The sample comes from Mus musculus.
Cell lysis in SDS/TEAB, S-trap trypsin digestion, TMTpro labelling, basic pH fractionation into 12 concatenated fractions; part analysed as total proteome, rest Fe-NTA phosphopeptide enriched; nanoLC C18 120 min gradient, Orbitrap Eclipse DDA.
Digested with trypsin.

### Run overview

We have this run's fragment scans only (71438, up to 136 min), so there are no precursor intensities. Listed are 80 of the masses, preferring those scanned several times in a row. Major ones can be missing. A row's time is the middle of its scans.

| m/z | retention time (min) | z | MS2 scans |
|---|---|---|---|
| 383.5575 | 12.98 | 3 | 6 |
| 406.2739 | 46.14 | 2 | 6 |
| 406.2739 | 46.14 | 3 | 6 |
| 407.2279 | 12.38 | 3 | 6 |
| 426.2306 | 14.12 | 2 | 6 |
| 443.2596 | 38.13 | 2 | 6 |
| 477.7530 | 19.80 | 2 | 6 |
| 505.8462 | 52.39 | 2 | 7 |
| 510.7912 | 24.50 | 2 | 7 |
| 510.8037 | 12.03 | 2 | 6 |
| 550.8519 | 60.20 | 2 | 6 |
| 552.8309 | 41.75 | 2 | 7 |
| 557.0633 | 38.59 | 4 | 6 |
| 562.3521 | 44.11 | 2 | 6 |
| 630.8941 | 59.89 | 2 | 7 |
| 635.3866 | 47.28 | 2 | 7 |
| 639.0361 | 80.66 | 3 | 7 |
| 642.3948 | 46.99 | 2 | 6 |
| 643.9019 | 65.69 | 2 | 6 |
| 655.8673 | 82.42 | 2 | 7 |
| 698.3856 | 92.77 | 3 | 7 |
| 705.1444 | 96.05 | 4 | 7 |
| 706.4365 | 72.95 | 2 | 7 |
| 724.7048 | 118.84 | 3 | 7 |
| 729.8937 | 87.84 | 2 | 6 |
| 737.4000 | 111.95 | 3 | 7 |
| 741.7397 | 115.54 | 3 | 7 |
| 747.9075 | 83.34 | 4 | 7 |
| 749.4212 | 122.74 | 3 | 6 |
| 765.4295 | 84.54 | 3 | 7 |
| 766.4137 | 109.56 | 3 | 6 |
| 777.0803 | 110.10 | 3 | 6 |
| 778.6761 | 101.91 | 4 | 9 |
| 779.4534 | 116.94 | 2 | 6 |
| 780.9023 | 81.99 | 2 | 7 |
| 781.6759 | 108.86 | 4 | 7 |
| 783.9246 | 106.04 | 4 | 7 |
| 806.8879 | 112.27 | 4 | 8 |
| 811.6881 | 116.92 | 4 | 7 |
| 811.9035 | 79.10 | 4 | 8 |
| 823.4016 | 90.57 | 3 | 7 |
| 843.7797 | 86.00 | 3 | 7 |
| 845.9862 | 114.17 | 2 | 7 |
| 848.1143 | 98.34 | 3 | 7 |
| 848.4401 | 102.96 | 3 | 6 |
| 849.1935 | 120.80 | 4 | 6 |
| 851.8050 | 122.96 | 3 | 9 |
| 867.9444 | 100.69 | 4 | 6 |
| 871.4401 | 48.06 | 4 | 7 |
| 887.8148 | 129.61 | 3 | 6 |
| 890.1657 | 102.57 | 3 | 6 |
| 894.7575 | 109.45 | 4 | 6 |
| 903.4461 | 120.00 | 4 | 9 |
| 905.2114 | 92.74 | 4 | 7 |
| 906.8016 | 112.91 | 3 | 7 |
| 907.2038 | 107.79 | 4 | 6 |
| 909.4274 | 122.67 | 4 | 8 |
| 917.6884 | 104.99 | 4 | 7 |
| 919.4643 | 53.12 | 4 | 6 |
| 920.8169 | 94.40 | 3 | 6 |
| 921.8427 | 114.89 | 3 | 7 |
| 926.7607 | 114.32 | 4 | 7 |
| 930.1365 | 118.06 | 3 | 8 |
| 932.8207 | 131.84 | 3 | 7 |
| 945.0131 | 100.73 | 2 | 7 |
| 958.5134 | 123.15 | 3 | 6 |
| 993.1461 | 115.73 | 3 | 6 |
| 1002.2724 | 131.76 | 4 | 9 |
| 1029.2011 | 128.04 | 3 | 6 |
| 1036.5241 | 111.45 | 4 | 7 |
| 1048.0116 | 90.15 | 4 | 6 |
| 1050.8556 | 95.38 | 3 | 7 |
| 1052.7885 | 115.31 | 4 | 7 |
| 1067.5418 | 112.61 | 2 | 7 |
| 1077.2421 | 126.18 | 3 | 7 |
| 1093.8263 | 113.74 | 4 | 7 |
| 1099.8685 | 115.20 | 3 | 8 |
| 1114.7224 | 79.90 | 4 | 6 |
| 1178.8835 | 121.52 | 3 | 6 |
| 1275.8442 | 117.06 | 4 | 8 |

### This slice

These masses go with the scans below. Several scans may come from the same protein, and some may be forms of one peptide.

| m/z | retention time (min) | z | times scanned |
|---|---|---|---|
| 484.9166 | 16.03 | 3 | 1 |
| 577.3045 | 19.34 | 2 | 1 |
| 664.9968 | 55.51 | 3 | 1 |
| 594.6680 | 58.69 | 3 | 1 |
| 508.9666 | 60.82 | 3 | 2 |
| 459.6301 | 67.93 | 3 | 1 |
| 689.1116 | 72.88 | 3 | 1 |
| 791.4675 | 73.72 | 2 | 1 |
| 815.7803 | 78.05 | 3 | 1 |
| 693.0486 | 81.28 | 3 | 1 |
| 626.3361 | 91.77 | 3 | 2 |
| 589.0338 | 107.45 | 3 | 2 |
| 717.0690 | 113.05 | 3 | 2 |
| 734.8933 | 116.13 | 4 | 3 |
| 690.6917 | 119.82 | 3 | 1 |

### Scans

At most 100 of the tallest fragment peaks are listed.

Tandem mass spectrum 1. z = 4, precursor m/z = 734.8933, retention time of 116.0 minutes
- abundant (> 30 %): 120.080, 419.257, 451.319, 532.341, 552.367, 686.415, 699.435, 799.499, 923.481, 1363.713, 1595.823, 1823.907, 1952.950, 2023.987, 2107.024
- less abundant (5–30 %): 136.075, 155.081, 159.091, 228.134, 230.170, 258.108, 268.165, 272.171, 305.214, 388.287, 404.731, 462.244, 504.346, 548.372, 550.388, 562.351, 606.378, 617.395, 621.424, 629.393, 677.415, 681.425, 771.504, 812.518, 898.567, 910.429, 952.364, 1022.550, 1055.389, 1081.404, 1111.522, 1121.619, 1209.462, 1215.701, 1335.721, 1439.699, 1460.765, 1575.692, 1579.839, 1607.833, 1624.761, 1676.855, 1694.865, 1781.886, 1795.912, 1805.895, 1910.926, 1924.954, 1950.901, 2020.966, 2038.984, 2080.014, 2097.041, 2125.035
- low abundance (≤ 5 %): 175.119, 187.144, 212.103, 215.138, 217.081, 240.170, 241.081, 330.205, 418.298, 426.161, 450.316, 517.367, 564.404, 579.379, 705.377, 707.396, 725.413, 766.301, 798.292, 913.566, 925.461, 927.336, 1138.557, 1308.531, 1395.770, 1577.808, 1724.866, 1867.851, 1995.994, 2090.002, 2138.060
Peak assignments: none made
Likeliest peptide: none found

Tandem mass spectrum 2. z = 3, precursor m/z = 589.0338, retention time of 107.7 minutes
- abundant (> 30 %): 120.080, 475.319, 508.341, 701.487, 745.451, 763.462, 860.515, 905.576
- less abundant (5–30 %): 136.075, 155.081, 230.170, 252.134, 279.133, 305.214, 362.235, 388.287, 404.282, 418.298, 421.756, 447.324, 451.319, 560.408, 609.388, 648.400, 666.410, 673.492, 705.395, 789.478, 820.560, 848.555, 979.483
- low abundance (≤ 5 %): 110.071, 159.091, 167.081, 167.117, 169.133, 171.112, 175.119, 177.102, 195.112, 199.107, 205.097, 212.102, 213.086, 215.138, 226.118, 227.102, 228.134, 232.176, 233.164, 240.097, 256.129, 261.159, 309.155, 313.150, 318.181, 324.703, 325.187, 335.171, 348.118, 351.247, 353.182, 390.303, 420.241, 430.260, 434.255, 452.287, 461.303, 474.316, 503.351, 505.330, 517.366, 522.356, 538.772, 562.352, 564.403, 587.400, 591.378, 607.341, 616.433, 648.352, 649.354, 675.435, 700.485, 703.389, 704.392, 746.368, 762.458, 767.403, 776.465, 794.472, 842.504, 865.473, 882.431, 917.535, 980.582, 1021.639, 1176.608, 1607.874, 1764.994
Peak assignments: 120.080 -> imm F, 155.081 -> internal GP, 167.117 -> internal PP-CO, 177.102 -> internal FG-CO, 195.112 -> internal PP, 205.097 -> internal FG, 233.164 -> internal LF-CO, 252.134 -> internal GPP, 256.129 -> internal PGT, 261.159 -> internal LF, 305.214 -> whole tag, 309.155 -> internal GPPG, 313.150 -> internal PGTG, 318.181 -> internal LFG, 324.703 -> y4-H2O++, 353.182 -> internal PPGT, 362.235 -> b1, 421.756 -> y6-H2O++, 447.324 -> a2, 451.319 -> y1, 475.319 -> b2, 508.341 -> y2, 560.408 -> a3, 591.378 -> y3-H2O, 609.388 -> y3, 648.400 -> y4-H2O, 666.410 -> y4, 673.492 -> a4, 701.487 -> b4, 745.451 -> y5-H2O, 763.462 -> y5, 820.560 -> a5, 842.504 -> y6-H2O, 848.555 -> b5, 860.515 -> y6, 905.576 -> b6, 917.535 -> y7
Likeliest peptide: [+304.2071]-GILLFGPPGTGK[+304.2071] [99%]

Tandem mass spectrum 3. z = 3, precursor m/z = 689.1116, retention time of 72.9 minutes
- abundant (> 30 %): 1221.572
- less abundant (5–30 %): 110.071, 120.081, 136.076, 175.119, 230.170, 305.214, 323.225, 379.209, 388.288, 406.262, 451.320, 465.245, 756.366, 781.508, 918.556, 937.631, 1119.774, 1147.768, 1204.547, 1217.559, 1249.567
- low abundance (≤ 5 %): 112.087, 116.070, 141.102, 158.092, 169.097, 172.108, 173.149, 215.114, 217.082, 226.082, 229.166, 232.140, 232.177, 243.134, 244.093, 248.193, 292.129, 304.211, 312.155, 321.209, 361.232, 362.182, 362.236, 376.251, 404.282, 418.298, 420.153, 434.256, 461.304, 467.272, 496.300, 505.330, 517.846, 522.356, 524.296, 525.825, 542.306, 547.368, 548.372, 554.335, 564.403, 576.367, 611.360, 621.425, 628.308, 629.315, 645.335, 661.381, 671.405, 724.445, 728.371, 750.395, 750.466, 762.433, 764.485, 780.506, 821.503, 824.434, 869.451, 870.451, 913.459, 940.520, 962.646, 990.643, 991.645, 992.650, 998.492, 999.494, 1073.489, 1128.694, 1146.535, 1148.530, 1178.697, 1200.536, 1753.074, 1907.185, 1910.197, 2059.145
Peak assignments: 305.214 -> whole tag, 406.262 -> b1, 451.320 -> y1, 505.330 -> b2, 517.846 -> b4++, 564.403 -> y2, 621.425 -> y3, 750.466 -> y4, 821.503 -> y5, 918.556 -> y6, 937.631 -> b3, 1119.774 -> a5, 1128.694 -> y8, 1147.768 -> b5
Likeliest peptide: [+304.2071]-TVK[+304.2071]PIPAEGIK[+304.2071] [99%]
Probably co-isolated: [+304.2071]-C[+57.0215]YQLEFGR, 2+, precursor 688.85. Ions: 175.119 -> y1, 232.140 -> y2, 379.209 -> y3, 628.308 -> b2, 756.366 -> b3, 869.451 -> b4, 998.492 -> b5

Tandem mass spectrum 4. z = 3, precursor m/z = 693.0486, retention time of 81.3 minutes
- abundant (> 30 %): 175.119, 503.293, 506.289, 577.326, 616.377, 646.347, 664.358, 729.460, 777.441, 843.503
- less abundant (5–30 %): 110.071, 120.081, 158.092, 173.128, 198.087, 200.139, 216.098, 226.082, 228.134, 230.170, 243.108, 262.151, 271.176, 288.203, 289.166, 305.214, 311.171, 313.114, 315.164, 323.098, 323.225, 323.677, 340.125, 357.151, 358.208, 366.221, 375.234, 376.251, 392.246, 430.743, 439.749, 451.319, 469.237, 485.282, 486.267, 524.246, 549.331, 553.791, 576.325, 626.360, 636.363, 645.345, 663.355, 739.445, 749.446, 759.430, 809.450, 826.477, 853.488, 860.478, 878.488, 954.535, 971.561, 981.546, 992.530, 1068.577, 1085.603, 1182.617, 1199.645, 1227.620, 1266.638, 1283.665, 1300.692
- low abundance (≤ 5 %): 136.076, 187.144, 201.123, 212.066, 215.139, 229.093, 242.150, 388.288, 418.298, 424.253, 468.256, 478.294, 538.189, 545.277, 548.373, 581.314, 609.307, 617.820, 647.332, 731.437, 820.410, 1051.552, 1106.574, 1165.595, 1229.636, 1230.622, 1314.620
Peak assignments: 158.092 -> y1-NH3, 173.128 -> internal SL-CO, 175.119 -> y1, 187.144 -> internal LT-CO, 198.087 -> internal TN-H2O, 200.139 -> internal NL-CO, 201.123 -> internal SL, 215.139 -> internal LT, 216.098 -> internal TN, 228.134 -> internal NL, 229.093 -> internal NN, 242.150 -> internal IQ, 243.108 -> internal NQ, 271.176 -> y2-NH3, 288.203 -> y2, 305.214 -> whole tag, 357.151 -> internal NNQ, 358.208 -> y3-NH3, 375.234 -> y3, 392.246 -> b1, 478.294 -> a2, 485.282 -> y4-H2O, 486.267 -> y4-NH3, 503.293 -> y4, 506.289 -> b2, 549.331 -> a3, 577.326 -> b3, 616.377 -> y5, 636.363 -> a4, 646.347 -> b4-H2O, 647.332 -> b4-NH3, 664.358 -> b4, 729.460 -> y6, 749.446 -> a5, 759.430 -> b5-H2O, 777.441 -> b5, 826.477 -> y7-NH3, 843.503 -> y7, 860.478 -> b6-H2O, 878.488 -> b6, 954.535 -> y8-NH3, 971.561 -> y8, 992.530 -> b7, 1068.577 -> y9-NH3, 1085.603 -> y9, 1106.574 -> b8, 1182.617 -> y10-NH3, 1199.645 -> y10, 1283.665 -> y11-NH3, 1300.692 -> y11
Likeliest peptide: [+304.2071]-SNASLTNNQNLIQSLR [99%]

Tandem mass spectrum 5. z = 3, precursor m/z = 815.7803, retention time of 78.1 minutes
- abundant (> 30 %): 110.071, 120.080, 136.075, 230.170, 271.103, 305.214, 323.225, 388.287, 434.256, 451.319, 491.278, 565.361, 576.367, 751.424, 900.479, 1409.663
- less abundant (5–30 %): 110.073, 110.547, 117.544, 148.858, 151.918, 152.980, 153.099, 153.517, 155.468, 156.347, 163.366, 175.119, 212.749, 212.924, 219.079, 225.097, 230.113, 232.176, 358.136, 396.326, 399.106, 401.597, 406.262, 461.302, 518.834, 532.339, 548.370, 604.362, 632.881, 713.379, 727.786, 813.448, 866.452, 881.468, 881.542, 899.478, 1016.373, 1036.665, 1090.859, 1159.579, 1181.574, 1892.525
Peak assignments: 305.214 -> whole tag, 406.262 -> a1, 434.256 -> b1, 451.319 -> y1, 491.278 -> b2, 518.834 -> b4++, 565.361 -> y2, 576.367 -> a3, 604.362 -> b3, 632.881 -> b6++, 751.424 -> y4, 866.452 -> y5, 1036.665 -> b4, 1181.574 -> y7, 1409.663 -> y9
Likeliest peptide: [+304.2071]-EGIK[+304.2071]PMWEDDANK[+304.2071] [99%]

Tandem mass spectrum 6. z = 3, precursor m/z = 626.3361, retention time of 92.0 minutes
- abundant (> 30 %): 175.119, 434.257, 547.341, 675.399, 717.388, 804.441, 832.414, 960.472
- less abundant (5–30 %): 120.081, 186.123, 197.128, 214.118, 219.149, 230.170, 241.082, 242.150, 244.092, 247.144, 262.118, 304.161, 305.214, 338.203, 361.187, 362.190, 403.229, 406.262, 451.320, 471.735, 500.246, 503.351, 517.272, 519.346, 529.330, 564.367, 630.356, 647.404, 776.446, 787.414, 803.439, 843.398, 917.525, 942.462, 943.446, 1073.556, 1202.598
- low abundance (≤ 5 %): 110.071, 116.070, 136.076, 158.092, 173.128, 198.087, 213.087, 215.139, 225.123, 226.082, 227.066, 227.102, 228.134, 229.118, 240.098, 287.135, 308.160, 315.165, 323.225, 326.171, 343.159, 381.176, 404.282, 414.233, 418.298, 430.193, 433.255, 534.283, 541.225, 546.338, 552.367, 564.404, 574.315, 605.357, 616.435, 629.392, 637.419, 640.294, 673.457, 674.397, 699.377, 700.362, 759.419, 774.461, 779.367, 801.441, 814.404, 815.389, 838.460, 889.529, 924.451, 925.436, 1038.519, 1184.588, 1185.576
Peak assignments: 158.092 -> y1-NH3, 175.119 -> y1, 186.123 -> internal NV-CO, 214.118 -> internal NV, 228.134 -> internal LN, 229.118 -> internal VE, 242.150 -> internal LQ, 244.092 -> internal QD, 287.135 -> y2-NH3, 304.161 -> y2, 305.214 -> whole tag, 315.165 -> internal SLN, 343.159 -> internal NVE, 403.229 -> y3, 406.262 -> a1, 414.233 -> internal SLNV, 430.193 -> internal DSLN, 434.257 -> b1, 471.735 -> y8-H2O++, 500.246 -> y4-NH3, 517.272 -> y4, 519.346 -> a2, 529.330 -> b2-H2O, 547.341 -> b2, 630.356 -> y5, 647.404 -> a3, 675.399 -> b3, 699.377 -> y6-H2O, 700.362 -> y6-NH3, 717.388 -> y6, 776.446 -> a4, 787.414 -> b4-NH3, 804.441 -> b4, 814.404 -> y7-H2O, 815.389 -> y7-NH3, 832.414 -> y7, 889.529 -> a5, 917.525 -> b5, 942.462 -> y8-H2O, 943.446 -> y8-NH3, 960.472 -> y8, 1073.556 -> y9, 1184.588 -> y10-H2O, 1185.576 -> y10-NH3, 1202.598 -> y10
Likeliest peptide: [+304.2071]-ELQELQDSLNVER [99%]

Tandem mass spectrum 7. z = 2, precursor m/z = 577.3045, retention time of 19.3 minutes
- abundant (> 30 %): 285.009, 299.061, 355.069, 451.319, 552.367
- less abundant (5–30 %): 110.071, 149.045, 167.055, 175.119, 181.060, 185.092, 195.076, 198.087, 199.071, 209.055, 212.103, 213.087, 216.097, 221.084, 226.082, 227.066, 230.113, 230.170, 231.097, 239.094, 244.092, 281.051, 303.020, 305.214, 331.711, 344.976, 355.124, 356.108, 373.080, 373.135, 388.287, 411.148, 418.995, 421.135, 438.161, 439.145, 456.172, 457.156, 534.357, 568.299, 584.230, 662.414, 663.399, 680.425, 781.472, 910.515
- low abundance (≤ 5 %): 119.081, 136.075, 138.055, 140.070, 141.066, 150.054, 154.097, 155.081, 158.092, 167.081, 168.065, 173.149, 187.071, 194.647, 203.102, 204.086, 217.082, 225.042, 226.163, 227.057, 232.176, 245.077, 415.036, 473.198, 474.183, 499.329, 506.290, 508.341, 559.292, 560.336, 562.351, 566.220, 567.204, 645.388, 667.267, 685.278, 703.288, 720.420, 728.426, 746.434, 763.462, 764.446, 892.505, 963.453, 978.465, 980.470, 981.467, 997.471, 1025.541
Peak assignments: 203.102 -> internal ET-CO, 212.103 -> internal TQ-H2O, 213.087 -> internal ET-H2O, 216.097 -> a2, 217.082 -> internal DE-CO, 226.082 -> b2-H2O, 227.066 -> b2-NH3, 230.113 -> internal TQ, 231.097 -> internal ET, 244.092 -> b2, 245.077 -> internal DE, 305.214 -> whole tag, 355.124 -> b3-H2O, 356.108 -> b3-NH3, 373.135 -> b3, 451.319 -> y1, 456.172 -> b4-H2O, 457.156 -> b4-NH3, 474.183 -> b4, 534.357 -> y2-H2O, 552.367 -> y2, 568.299 -> parent-H2O++, 584.230 -> b5-H2O, 662.414 -> y3-H2O, 663.399 -> y3-NH3, 680.425 -> y3, 685.278 -> b6-H2O, 703.288 -> b6, 763.462 -> y4-H2O, 764.446 -> y4-NH3, 781.472 -> y4, 892.505 -> y5-H2O, 910.515 -> y5, 1025.541 -> y6
Likeliest peptide: QDETQTK[+304.2071] [99%]

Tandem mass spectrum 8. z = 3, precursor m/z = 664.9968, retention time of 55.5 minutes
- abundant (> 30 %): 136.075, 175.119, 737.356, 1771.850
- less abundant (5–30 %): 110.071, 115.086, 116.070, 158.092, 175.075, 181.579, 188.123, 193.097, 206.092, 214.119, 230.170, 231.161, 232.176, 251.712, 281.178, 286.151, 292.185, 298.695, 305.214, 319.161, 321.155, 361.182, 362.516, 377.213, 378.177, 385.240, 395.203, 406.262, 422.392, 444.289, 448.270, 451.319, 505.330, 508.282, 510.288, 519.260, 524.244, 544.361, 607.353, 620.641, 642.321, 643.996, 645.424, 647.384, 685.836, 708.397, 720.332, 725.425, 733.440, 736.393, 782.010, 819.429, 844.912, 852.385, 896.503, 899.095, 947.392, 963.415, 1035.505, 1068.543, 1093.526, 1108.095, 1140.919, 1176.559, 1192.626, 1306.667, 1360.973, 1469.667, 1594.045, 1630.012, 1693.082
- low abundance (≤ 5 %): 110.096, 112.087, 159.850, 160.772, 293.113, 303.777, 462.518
Peak assignments: 112.087 -> imm R-NH3, 136.075 -> imm Y, 158.092 -> y1-NH3, 175.119 -> y1, 231.161 -> b1++, 305.214 -> whole tag, 321.155 -> y2-NH3, 377.213 -> b3++, 378.177 -> y3-NH3, 395.203 -> y3, 524.244 -> y4, 607.353 -> b2-NH3, 685.836 -> b8++, 720.332 -> y6-NH3, 725.425 -> a3, 736.393 -> b3-NH3, 737.356 -> y6, 852.385 -> y7, 963.415 -> y8-NH3, 1093.526 -> y9, 1176.559 -> y10-CH4SO, 1192.626 -> b7-CH4SO, 1306.667 -> b8-CH4SO
Likeliest peptide: [+304.2071]-RYEM[+15.9949]LQDNVEGYR [99%]

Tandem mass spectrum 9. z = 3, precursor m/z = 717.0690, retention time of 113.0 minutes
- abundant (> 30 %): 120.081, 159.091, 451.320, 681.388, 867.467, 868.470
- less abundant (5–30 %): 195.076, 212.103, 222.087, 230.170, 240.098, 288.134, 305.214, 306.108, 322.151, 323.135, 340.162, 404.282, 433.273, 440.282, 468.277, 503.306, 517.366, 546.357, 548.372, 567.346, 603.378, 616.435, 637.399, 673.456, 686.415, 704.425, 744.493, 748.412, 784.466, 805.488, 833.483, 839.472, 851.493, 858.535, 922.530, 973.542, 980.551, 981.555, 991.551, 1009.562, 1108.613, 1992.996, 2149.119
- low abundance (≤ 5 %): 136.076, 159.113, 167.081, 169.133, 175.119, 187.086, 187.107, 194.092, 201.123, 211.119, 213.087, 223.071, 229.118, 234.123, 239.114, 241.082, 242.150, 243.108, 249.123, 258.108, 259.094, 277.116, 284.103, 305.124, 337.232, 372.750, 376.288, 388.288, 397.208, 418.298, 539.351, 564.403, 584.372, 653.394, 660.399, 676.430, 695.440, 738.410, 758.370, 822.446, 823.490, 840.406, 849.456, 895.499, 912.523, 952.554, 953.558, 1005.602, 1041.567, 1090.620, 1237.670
Peak assignments: 120.081 -> imm F, 159.091 -> imm W, 305.214 -> whole tag, 433.273 -> b1, 451.320 -> y1, 546.357 -> b2, 603.378 -> b3, 637.399 -> y2, 676.430 -> a4, 686.415 -> b4-H2O, 704.425 -> b4, 784.466 -> y3, 833.483 -> b5-H2O, 851.493 -> b5, 895.499 -> y4-NH3, 912.523 -> y4, 922.530 -> b6, 991.551 -> b7-H2O, 1009.562 -> b7, 1041.567 -> y5, 1090.620 -> b8-H2O, 1237.670 -> b9
Likeliest peptide: [+304.2071]-QIGTFASVEQFWK[+304.2071] [99%]

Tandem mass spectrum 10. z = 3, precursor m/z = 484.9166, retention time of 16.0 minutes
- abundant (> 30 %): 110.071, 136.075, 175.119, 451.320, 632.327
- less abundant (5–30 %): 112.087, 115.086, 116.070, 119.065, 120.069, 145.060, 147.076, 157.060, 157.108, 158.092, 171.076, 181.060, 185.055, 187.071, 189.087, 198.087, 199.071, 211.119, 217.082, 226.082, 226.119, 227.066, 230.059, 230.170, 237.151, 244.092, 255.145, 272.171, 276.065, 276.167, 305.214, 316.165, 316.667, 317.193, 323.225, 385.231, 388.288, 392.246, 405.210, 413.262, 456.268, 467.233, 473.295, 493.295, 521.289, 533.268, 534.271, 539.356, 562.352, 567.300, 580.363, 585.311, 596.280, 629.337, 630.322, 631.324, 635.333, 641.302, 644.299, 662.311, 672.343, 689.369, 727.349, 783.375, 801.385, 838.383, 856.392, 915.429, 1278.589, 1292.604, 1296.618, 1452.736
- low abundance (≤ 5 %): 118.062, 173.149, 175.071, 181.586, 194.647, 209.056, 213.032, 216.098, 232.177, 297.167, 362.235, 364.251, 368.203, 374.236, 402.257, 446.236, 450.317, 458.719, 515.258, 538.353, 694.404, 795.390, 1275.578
Peak assignments: 112.087 -> imm R-NH3, 157.108 -> y1-H2O, 158.092 -> y1-NH3, 175.119 -> y1, 237.151 -> y4++, 305.214 -> whole tag, 364.251 -> a1, 385.231 -> y3-NH3, 392.246 -> b1, 402.257 -> y3, 456.268 -> y4-NH3, 473.295 -> y4, 493.295 -> a2, 521.289 -> b2, 585.311 -> y5-NH3, 635.333 -> b3, 672.343 -> y6-NH3, 689.369 -> y6, 801.385 -> y7-NH3, 915.429 -> y8-NH3, 1452.736 -> parent
Likeliest peptide: [+304.2071]-SENESEAARR [99%]

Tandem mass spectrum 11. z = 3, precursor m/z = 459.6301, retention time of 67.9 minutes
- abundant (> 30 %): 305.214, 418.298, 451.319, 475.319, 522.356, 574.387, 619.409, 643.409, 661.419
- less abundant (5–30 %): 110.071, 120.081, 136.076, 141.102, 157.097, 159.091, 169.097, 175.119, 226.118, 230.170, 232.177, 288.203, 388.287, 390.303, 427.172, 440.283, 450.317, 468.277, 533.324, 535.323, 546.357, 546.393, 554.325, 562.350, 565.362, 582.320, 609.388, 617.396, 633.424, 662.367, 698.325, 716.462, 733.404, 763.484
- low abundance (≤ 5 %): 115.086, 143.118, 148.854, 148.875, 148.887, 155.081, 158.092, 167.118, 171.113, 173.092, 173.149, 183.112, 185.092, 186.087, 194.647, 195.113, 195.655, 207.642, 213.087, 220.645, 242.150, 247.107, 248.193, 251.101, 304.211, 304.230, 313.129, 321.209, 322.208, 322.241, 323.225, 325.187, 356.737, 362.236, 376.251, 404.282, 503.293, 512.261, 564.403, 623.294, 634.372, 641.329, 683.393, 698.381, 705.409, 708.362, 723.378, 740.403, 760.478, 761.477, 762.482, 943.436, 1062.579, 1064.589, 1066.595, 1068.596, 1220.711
Peak assignments: 141.102 -> internal PA-CO, 157.097 -> internal GV, 167.118 -> internal PP-CO, 169.097 -> internal PA, 185.092 -> internal SP, 195.113 -> internal PP, 305.214 -> whole tag, 390.303 -> a1, 418.298 -> b1, 451.319 -> y1, 475.319 -> b2, 522.356 -> y2, 546.393 -> a3, 574.387 -> b3, 619.409 -> y3, 633.424 -> a4, 643.409 -> b4-H2O, 661.419 -> b4, 716.462 -> y4
Likeliest peptide: [+304.2071]-IGVSPPAK[+304.2071] [99%]

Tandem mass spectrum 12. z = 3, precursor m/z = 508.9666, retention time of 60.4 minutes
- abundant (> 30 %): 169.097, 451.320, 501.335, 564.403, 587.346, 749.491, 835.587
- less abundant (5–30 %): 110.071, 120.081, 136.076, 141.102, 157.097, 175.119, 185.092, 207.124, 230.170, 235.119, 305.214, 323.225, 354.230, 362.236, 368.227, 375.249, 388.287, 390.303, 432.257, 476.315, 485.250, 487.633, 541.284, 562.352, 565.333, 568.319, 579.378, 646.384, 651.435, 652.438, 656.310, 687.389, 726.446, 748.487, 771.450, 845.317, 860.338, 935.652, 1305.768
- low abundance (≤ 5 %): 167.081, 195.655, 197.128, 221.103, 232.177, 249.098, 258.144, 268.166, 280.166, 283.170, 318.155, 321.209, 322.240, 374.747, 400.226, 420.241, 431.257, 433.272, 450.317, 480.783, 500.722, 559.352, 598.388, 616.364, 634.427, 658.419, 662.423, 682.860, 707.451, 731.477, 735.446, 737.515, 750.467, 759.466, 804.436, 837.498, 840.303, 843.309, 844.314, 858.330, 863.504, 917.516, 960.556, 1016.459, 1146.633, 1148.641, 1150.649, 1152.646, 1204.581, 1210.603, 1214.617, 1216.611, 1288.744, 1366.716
Peak assignments: 110.071 -> imm H, 120.081 -> imm F, 305.214 -> whole tag, 390.303 -> a1, 400.226 -> b4++, 432.257 -> y4++, 451.320 -> y1, 480.783 -> y5++, 487.633 -> parent-CH4SO+++, 501.335 -> b2-CH4SO, 562.352 -> y2-NH3, 565.333 -> b2, 579.378 -> y2, 598.388 -> b3-CH4SO, 726.446 -> y3, 735.446 -> b4-CH4SO, 863.504 -> y4, 960.556 -> y5
Likeliest peptide: [+304.2071]-IM[+15.9949]PHFQK[+304.2071] [99%]

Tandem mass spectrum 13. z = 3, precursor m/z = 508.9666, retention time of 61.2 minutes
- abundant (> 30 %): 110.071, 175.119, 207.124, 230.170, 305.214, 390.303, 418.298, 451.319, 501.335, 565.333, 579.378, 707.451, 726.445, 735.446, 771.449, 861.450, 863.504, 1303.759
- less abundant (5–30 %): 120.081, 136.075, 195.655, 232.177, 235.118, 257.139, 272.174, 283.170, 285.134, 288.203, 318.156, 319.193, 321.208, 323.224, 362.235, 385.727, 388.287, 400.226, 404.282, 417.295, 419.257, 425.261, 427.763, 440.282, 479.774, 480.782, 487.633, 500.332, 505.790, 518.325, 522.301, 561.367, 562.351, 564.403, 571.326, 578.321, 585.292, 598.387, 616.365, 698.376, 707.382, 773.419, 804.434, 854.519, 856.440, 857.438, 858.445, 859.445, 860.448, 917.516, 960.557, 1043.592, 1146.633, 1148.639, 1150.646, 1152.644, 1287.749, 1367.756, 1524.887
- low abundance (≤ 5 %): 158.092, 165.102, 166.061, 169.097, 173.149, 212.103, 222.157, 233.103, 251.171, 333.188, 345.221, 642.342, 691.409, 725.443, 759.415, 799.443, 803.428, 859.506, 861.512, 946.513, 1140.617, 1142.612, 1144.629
The same precursor as scan 12. The peaks in common include that scan's b2, b4++, y1, y2, y3, y4, y5 and y5++.
Peak assignments: 110.071 -> imm H, 120.081 -> imm F, 305.214 -> whole tag, 390.303 -> a1, 400.226 -> b4++, 418.298 -> b1, 451.319 -> y1, 480.782 -> y5++, 487.633 -> parent-CH4SO+++, 501.335 -> b2-CH4SO, 561.367 -> y2-H2O, 562.351 -> y2-NH3, 565.333 -> b2, 579.378 -> y2, 598.387 -> b3-CH4SO, 726.445 -> y3, 735.446 -> b4-CH4SO, 771.449 -> a4, 799.443 -> b4, 863.504 -> y4, 946.513 -> b5, 960.557 -> y5, 1043.592 -> y6-CH4SO, 1524.887 -> parent
Likeliest peptide: [+304.2071]-IM[+15.9949]PHFQK[+304.2071] [99%]

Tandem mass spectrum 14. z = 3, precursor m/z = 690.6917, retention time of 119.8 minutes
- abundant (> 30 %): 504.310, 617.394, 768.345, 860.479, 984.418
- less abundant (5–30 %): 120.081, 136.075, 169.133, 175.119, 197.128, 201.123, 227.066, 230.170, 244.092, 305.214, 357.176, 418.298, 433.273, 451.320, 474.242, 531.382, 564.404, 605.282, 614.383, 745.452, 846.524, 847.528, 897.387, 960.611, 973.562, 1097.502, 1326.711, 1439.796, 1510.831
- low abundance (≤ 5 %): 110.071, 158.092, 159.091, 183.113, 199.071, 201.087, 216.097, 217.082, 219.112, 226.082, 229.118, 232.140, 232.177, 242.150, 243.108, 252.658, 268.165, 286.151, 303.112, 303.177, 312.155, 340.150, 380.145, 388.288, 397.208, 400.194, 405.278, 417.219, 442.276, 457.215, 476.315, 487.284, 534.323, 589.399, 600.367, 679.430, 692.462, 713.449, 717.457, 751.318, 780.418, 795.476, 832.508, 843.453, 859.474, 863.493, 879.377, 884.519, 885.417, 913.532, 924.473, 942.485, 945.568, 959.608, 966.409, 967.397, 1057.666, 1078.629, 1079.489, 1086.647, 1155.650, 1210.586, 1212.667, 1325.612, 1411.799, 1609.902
Peak assignments: 136.075 -> imm Y, 158.092 -> y1-NH3, 175.119 -> y1, 183.113 -> internal LS-H2O, 199.071 -> internal SE-H2O, 201.123 -> internal LS, 216.097 -> internal QD-CO, 217.082 -> internal SE, 229.118 -> internal DL, 232.140 -> y2, 242.150 -> internal LQ, 243.108 -> internal GNA, 244.092 -> internal QD, 286.151 -> y3-NH3, 303.112 -> internal MGN, 303.177 -> y3, 305.214 -> whole tag, 357.176 -> internal LQD, 380.145 -> internal SEY, 400.194 -> y4-NH3, 405.278 -> a1, 417.219 -> y4, 433.273 -> b1, 457.215 -> y5-NH3, 474.242 -> y5, 476.315 -> a2, 487.284 -> b2-NH3, 504.310 -> b2, 589.399 -> a3, 600.367 -> b3-NH3, 605.282 -> y6, 617.394 -> b3, 717.457 -> a4, 745.452 -> b4, 751.318 -> y7-NH3, 768.345 -> y7, 843.453 -> b5-NH3, 860.479 -> b5, 879.377 -> y8-H2O, 897.387 -> y8, 945.568 -> a6, 966.409 -> y9-H2O, 967.397 -> y9-NH3, 973.562 -> b6, 984.418 -> y9, 1079.489 -> y10-H2O, 1086.647 -> b7, 1097.502 -> y10, 1210.586 -> y11, 1325.612 -> y12
Likeliest peptide: [+304.2071]-QALQDLLSEYMGNAGR [99%]
Probably co-isolated: [+304.2071]-IISLDLPVAEVYK[+304.2071], 3+, precursor 690.09. Ions: 451.320 -> y1, 531.382 -> b2, 614.383 -> y2, 713.449 -> y3, 846.524 -> b5, 913.532 -> y5, 959.608 -> b6

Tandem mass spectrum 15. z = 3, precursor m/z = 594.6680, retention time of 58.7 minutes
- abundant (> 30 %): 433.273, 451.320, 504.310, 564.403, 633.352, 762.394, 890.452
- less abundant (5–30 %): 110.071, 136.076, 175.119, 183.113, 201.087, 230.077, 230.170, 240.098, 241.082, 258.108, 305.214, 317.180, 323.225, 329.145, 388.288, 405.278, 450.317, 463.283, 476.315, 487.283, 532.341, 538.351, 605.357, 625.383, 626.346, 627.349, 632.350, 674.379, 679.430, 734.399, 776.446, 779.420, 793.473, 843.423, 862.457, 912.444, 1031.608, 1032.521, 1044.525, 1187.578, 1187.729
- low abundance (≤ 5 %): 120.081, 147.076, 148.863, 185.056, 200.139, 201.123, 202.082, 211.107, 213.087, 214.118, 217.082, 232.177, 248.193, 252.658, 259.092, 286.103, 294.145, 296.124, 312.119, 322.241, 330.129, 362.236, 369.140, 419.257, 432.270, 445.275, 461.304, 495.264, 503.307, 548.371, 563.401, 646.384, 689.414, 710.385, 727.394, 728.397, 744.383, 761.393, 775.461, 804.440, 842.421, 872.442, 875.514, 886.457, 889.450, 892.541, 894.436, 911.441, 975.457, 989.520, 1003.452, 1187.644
Peak assignments: 201.087 -> internal AE, 202.082 -> internal ND-CO, 214.118 -> internal VN, 230.077 -> internal ND, 240.098 -> internal EQ-H2O, 241.082 -> internal EE-H2O, 258.108 -> internal EQ, 259.092 -> internal EE, 305.214 -> whole tag, 312.119 -> internal AEE-H2O, 329.145 -> internal VND, 330.129 -> internal AEE, 405.278 -> a1, 433.273 -> b1, 451.320 -> y1, 476.315 -> a2, 487.283 -> b2-NH3, 504.310 -> b2, 564.403 -> y2, 605.357 -> a3, 633.352 -> b3, 679.430 -> y3, 734.399 -> a4, 744.383 -> b4-H2O, 762.394 -> b4, 775.461 -> y4-H2O, 776.446 -> y4-NH3, 793.473 -> y4, 862.457 -> a5, 872.442 -> b5-H2O, 875.514 -> y5-NH3, 890.452 -> b5, 892.541 -> y5, 989.520 -> b6
Likeliest peptide: [+304.2071]-QAEEQVNDLK[+304.2071] [99%]

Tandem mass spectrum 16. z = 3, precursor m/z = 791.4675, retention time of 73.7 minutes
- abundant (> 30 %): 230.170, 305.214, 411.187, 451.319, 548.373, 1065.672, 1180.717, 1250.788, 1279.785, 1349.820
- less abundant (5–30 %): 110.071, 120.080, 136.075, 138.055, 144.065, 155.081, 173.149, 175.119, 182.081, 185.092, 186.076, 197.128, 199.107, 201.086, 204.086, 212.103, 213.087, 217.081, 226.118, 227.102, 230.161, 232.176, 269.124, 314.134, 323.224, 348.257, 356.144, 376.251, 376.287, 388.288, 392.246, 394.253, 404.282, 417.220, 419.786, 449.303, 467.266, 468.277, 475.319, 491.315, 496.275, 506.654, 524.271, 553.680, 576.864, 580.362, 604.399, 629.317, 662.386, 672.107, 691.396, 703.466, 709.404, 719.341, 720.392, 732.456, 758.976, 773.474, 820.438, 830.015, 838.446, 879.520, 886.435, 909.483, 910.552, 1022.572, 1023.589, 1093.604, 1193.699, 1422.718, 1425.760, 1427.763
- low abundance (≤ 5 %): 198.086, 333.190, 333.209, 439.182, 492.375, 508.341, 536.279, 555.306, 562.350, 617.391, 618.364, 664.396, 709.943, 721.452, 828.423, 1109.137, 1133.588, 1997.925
Peak assignments: 305.214 -> whole tag, 419.786 -> b2++, 451.319 -> y1, 562.350 -> y2-H2O, 580.362 -> y2, 691.396 -> y3-H2O, 709.404 -> y3, 732.456 -> b8++, 758.976 -> b9-H2O++, 820.438 -> y4-H2O, 838.446 -> y4, 909.483 -> y5, 1022.572 -> y6, 1093.604 -> y7, 1180.717 -> b5, 1279.785 -> b6
Likeliest peptide: [+304.2071]-K[+304.2071]TLDNVAIAEEEK[+304.2071] [99%]

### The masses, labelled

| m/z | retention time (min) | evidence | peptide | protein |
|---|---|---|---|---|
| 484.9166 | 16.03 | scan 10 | [+304.2071]-SENESEAARR | Vps4b |
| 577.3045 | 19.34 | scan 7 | QDETQTK[+304.2071] | Ctnna1 |
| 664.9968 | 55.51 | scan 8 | [+304.2071]-RYEM[+15.9949]LQDNVEGYR | Tpr |
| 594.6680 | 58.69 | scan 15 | [+304.2071]-QAEEQVNDLK[+304.2071] | Tpr |
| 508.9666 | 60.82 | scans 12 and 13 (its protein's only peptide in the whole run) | [+304.2071]-IM[+15.9949]PHFQK[+304.2071] | Pdia5 (rests on one peptide) |
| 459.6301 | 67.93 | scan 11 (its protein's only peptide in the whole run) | [+304.2071]-IGVSPPAK[+304.2071] | Prss23 (rests on one peptide) |
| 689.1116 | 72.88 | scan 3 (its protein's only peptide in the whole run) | [+304.2071]-TVK[+304.2071]PIPAEGIK[+304.2071] | Ahr (rests on one peptide) |
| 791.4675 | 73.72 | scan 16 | [+304.2071]-K[+304.2071]TLDNVAIAEEEK[+304.2071] | Ube2o |
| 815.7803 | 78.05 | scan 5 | [+304.2071]-EGIK[+304.2071]PMWEDDANK[+304.2071] | Eif4e2 |
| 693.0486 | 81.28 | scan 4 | [+304.2071]-SNASLTNNQNLIQSLR | Tpr |
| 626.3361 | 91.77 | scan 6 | [+304.2071]-ELQELQDSLNVER | Tpr |
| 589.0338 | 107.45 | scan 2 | [+304.2071]-GILLFGPPGTGK[+304.2071] | Vps4b (or a close relative) |
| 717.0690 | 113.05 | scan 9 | [+304.2071]-QIGTFASVEQFWK[+304.2071] | Eif4e2 |
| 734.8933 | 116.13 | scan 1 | unlabelled | - |
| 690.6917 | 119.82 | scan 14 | [+304.2071]-QALQDLLSEYMGNAGR | Ctnna1 |

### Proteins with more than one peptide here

- Scans 2 and 10: 2 peptides of Vacuolar protein sorting-associated protein 4B (Vps4b, P46467). These scans cover residues 169-180 and 244-253 of its 444 residues. 1 of the peptides could also come from a close relative.
- Scans 4, 6, 8 and 15: 4 peptides of Nucleoprotein TPR (Tpr, F6ZDS4). These scans cover residues 798-810, 1017-1026, 1308-1320 and 1459-1474 of its 2431 residues.
- Scans 5 and 9: 2 peptides of Eukaryotic translation initiation factor 4E type 2 (Eif4e2, Q8BMB3). These scans cover residues 84-96 and 118-130 of its 245 residues.
- Scans 7 and 14: 2 peptides of Catenin alpha-1 (Ctnna1, P26231). These scans cover residues 342-357 and 875-881 of its 906 residues.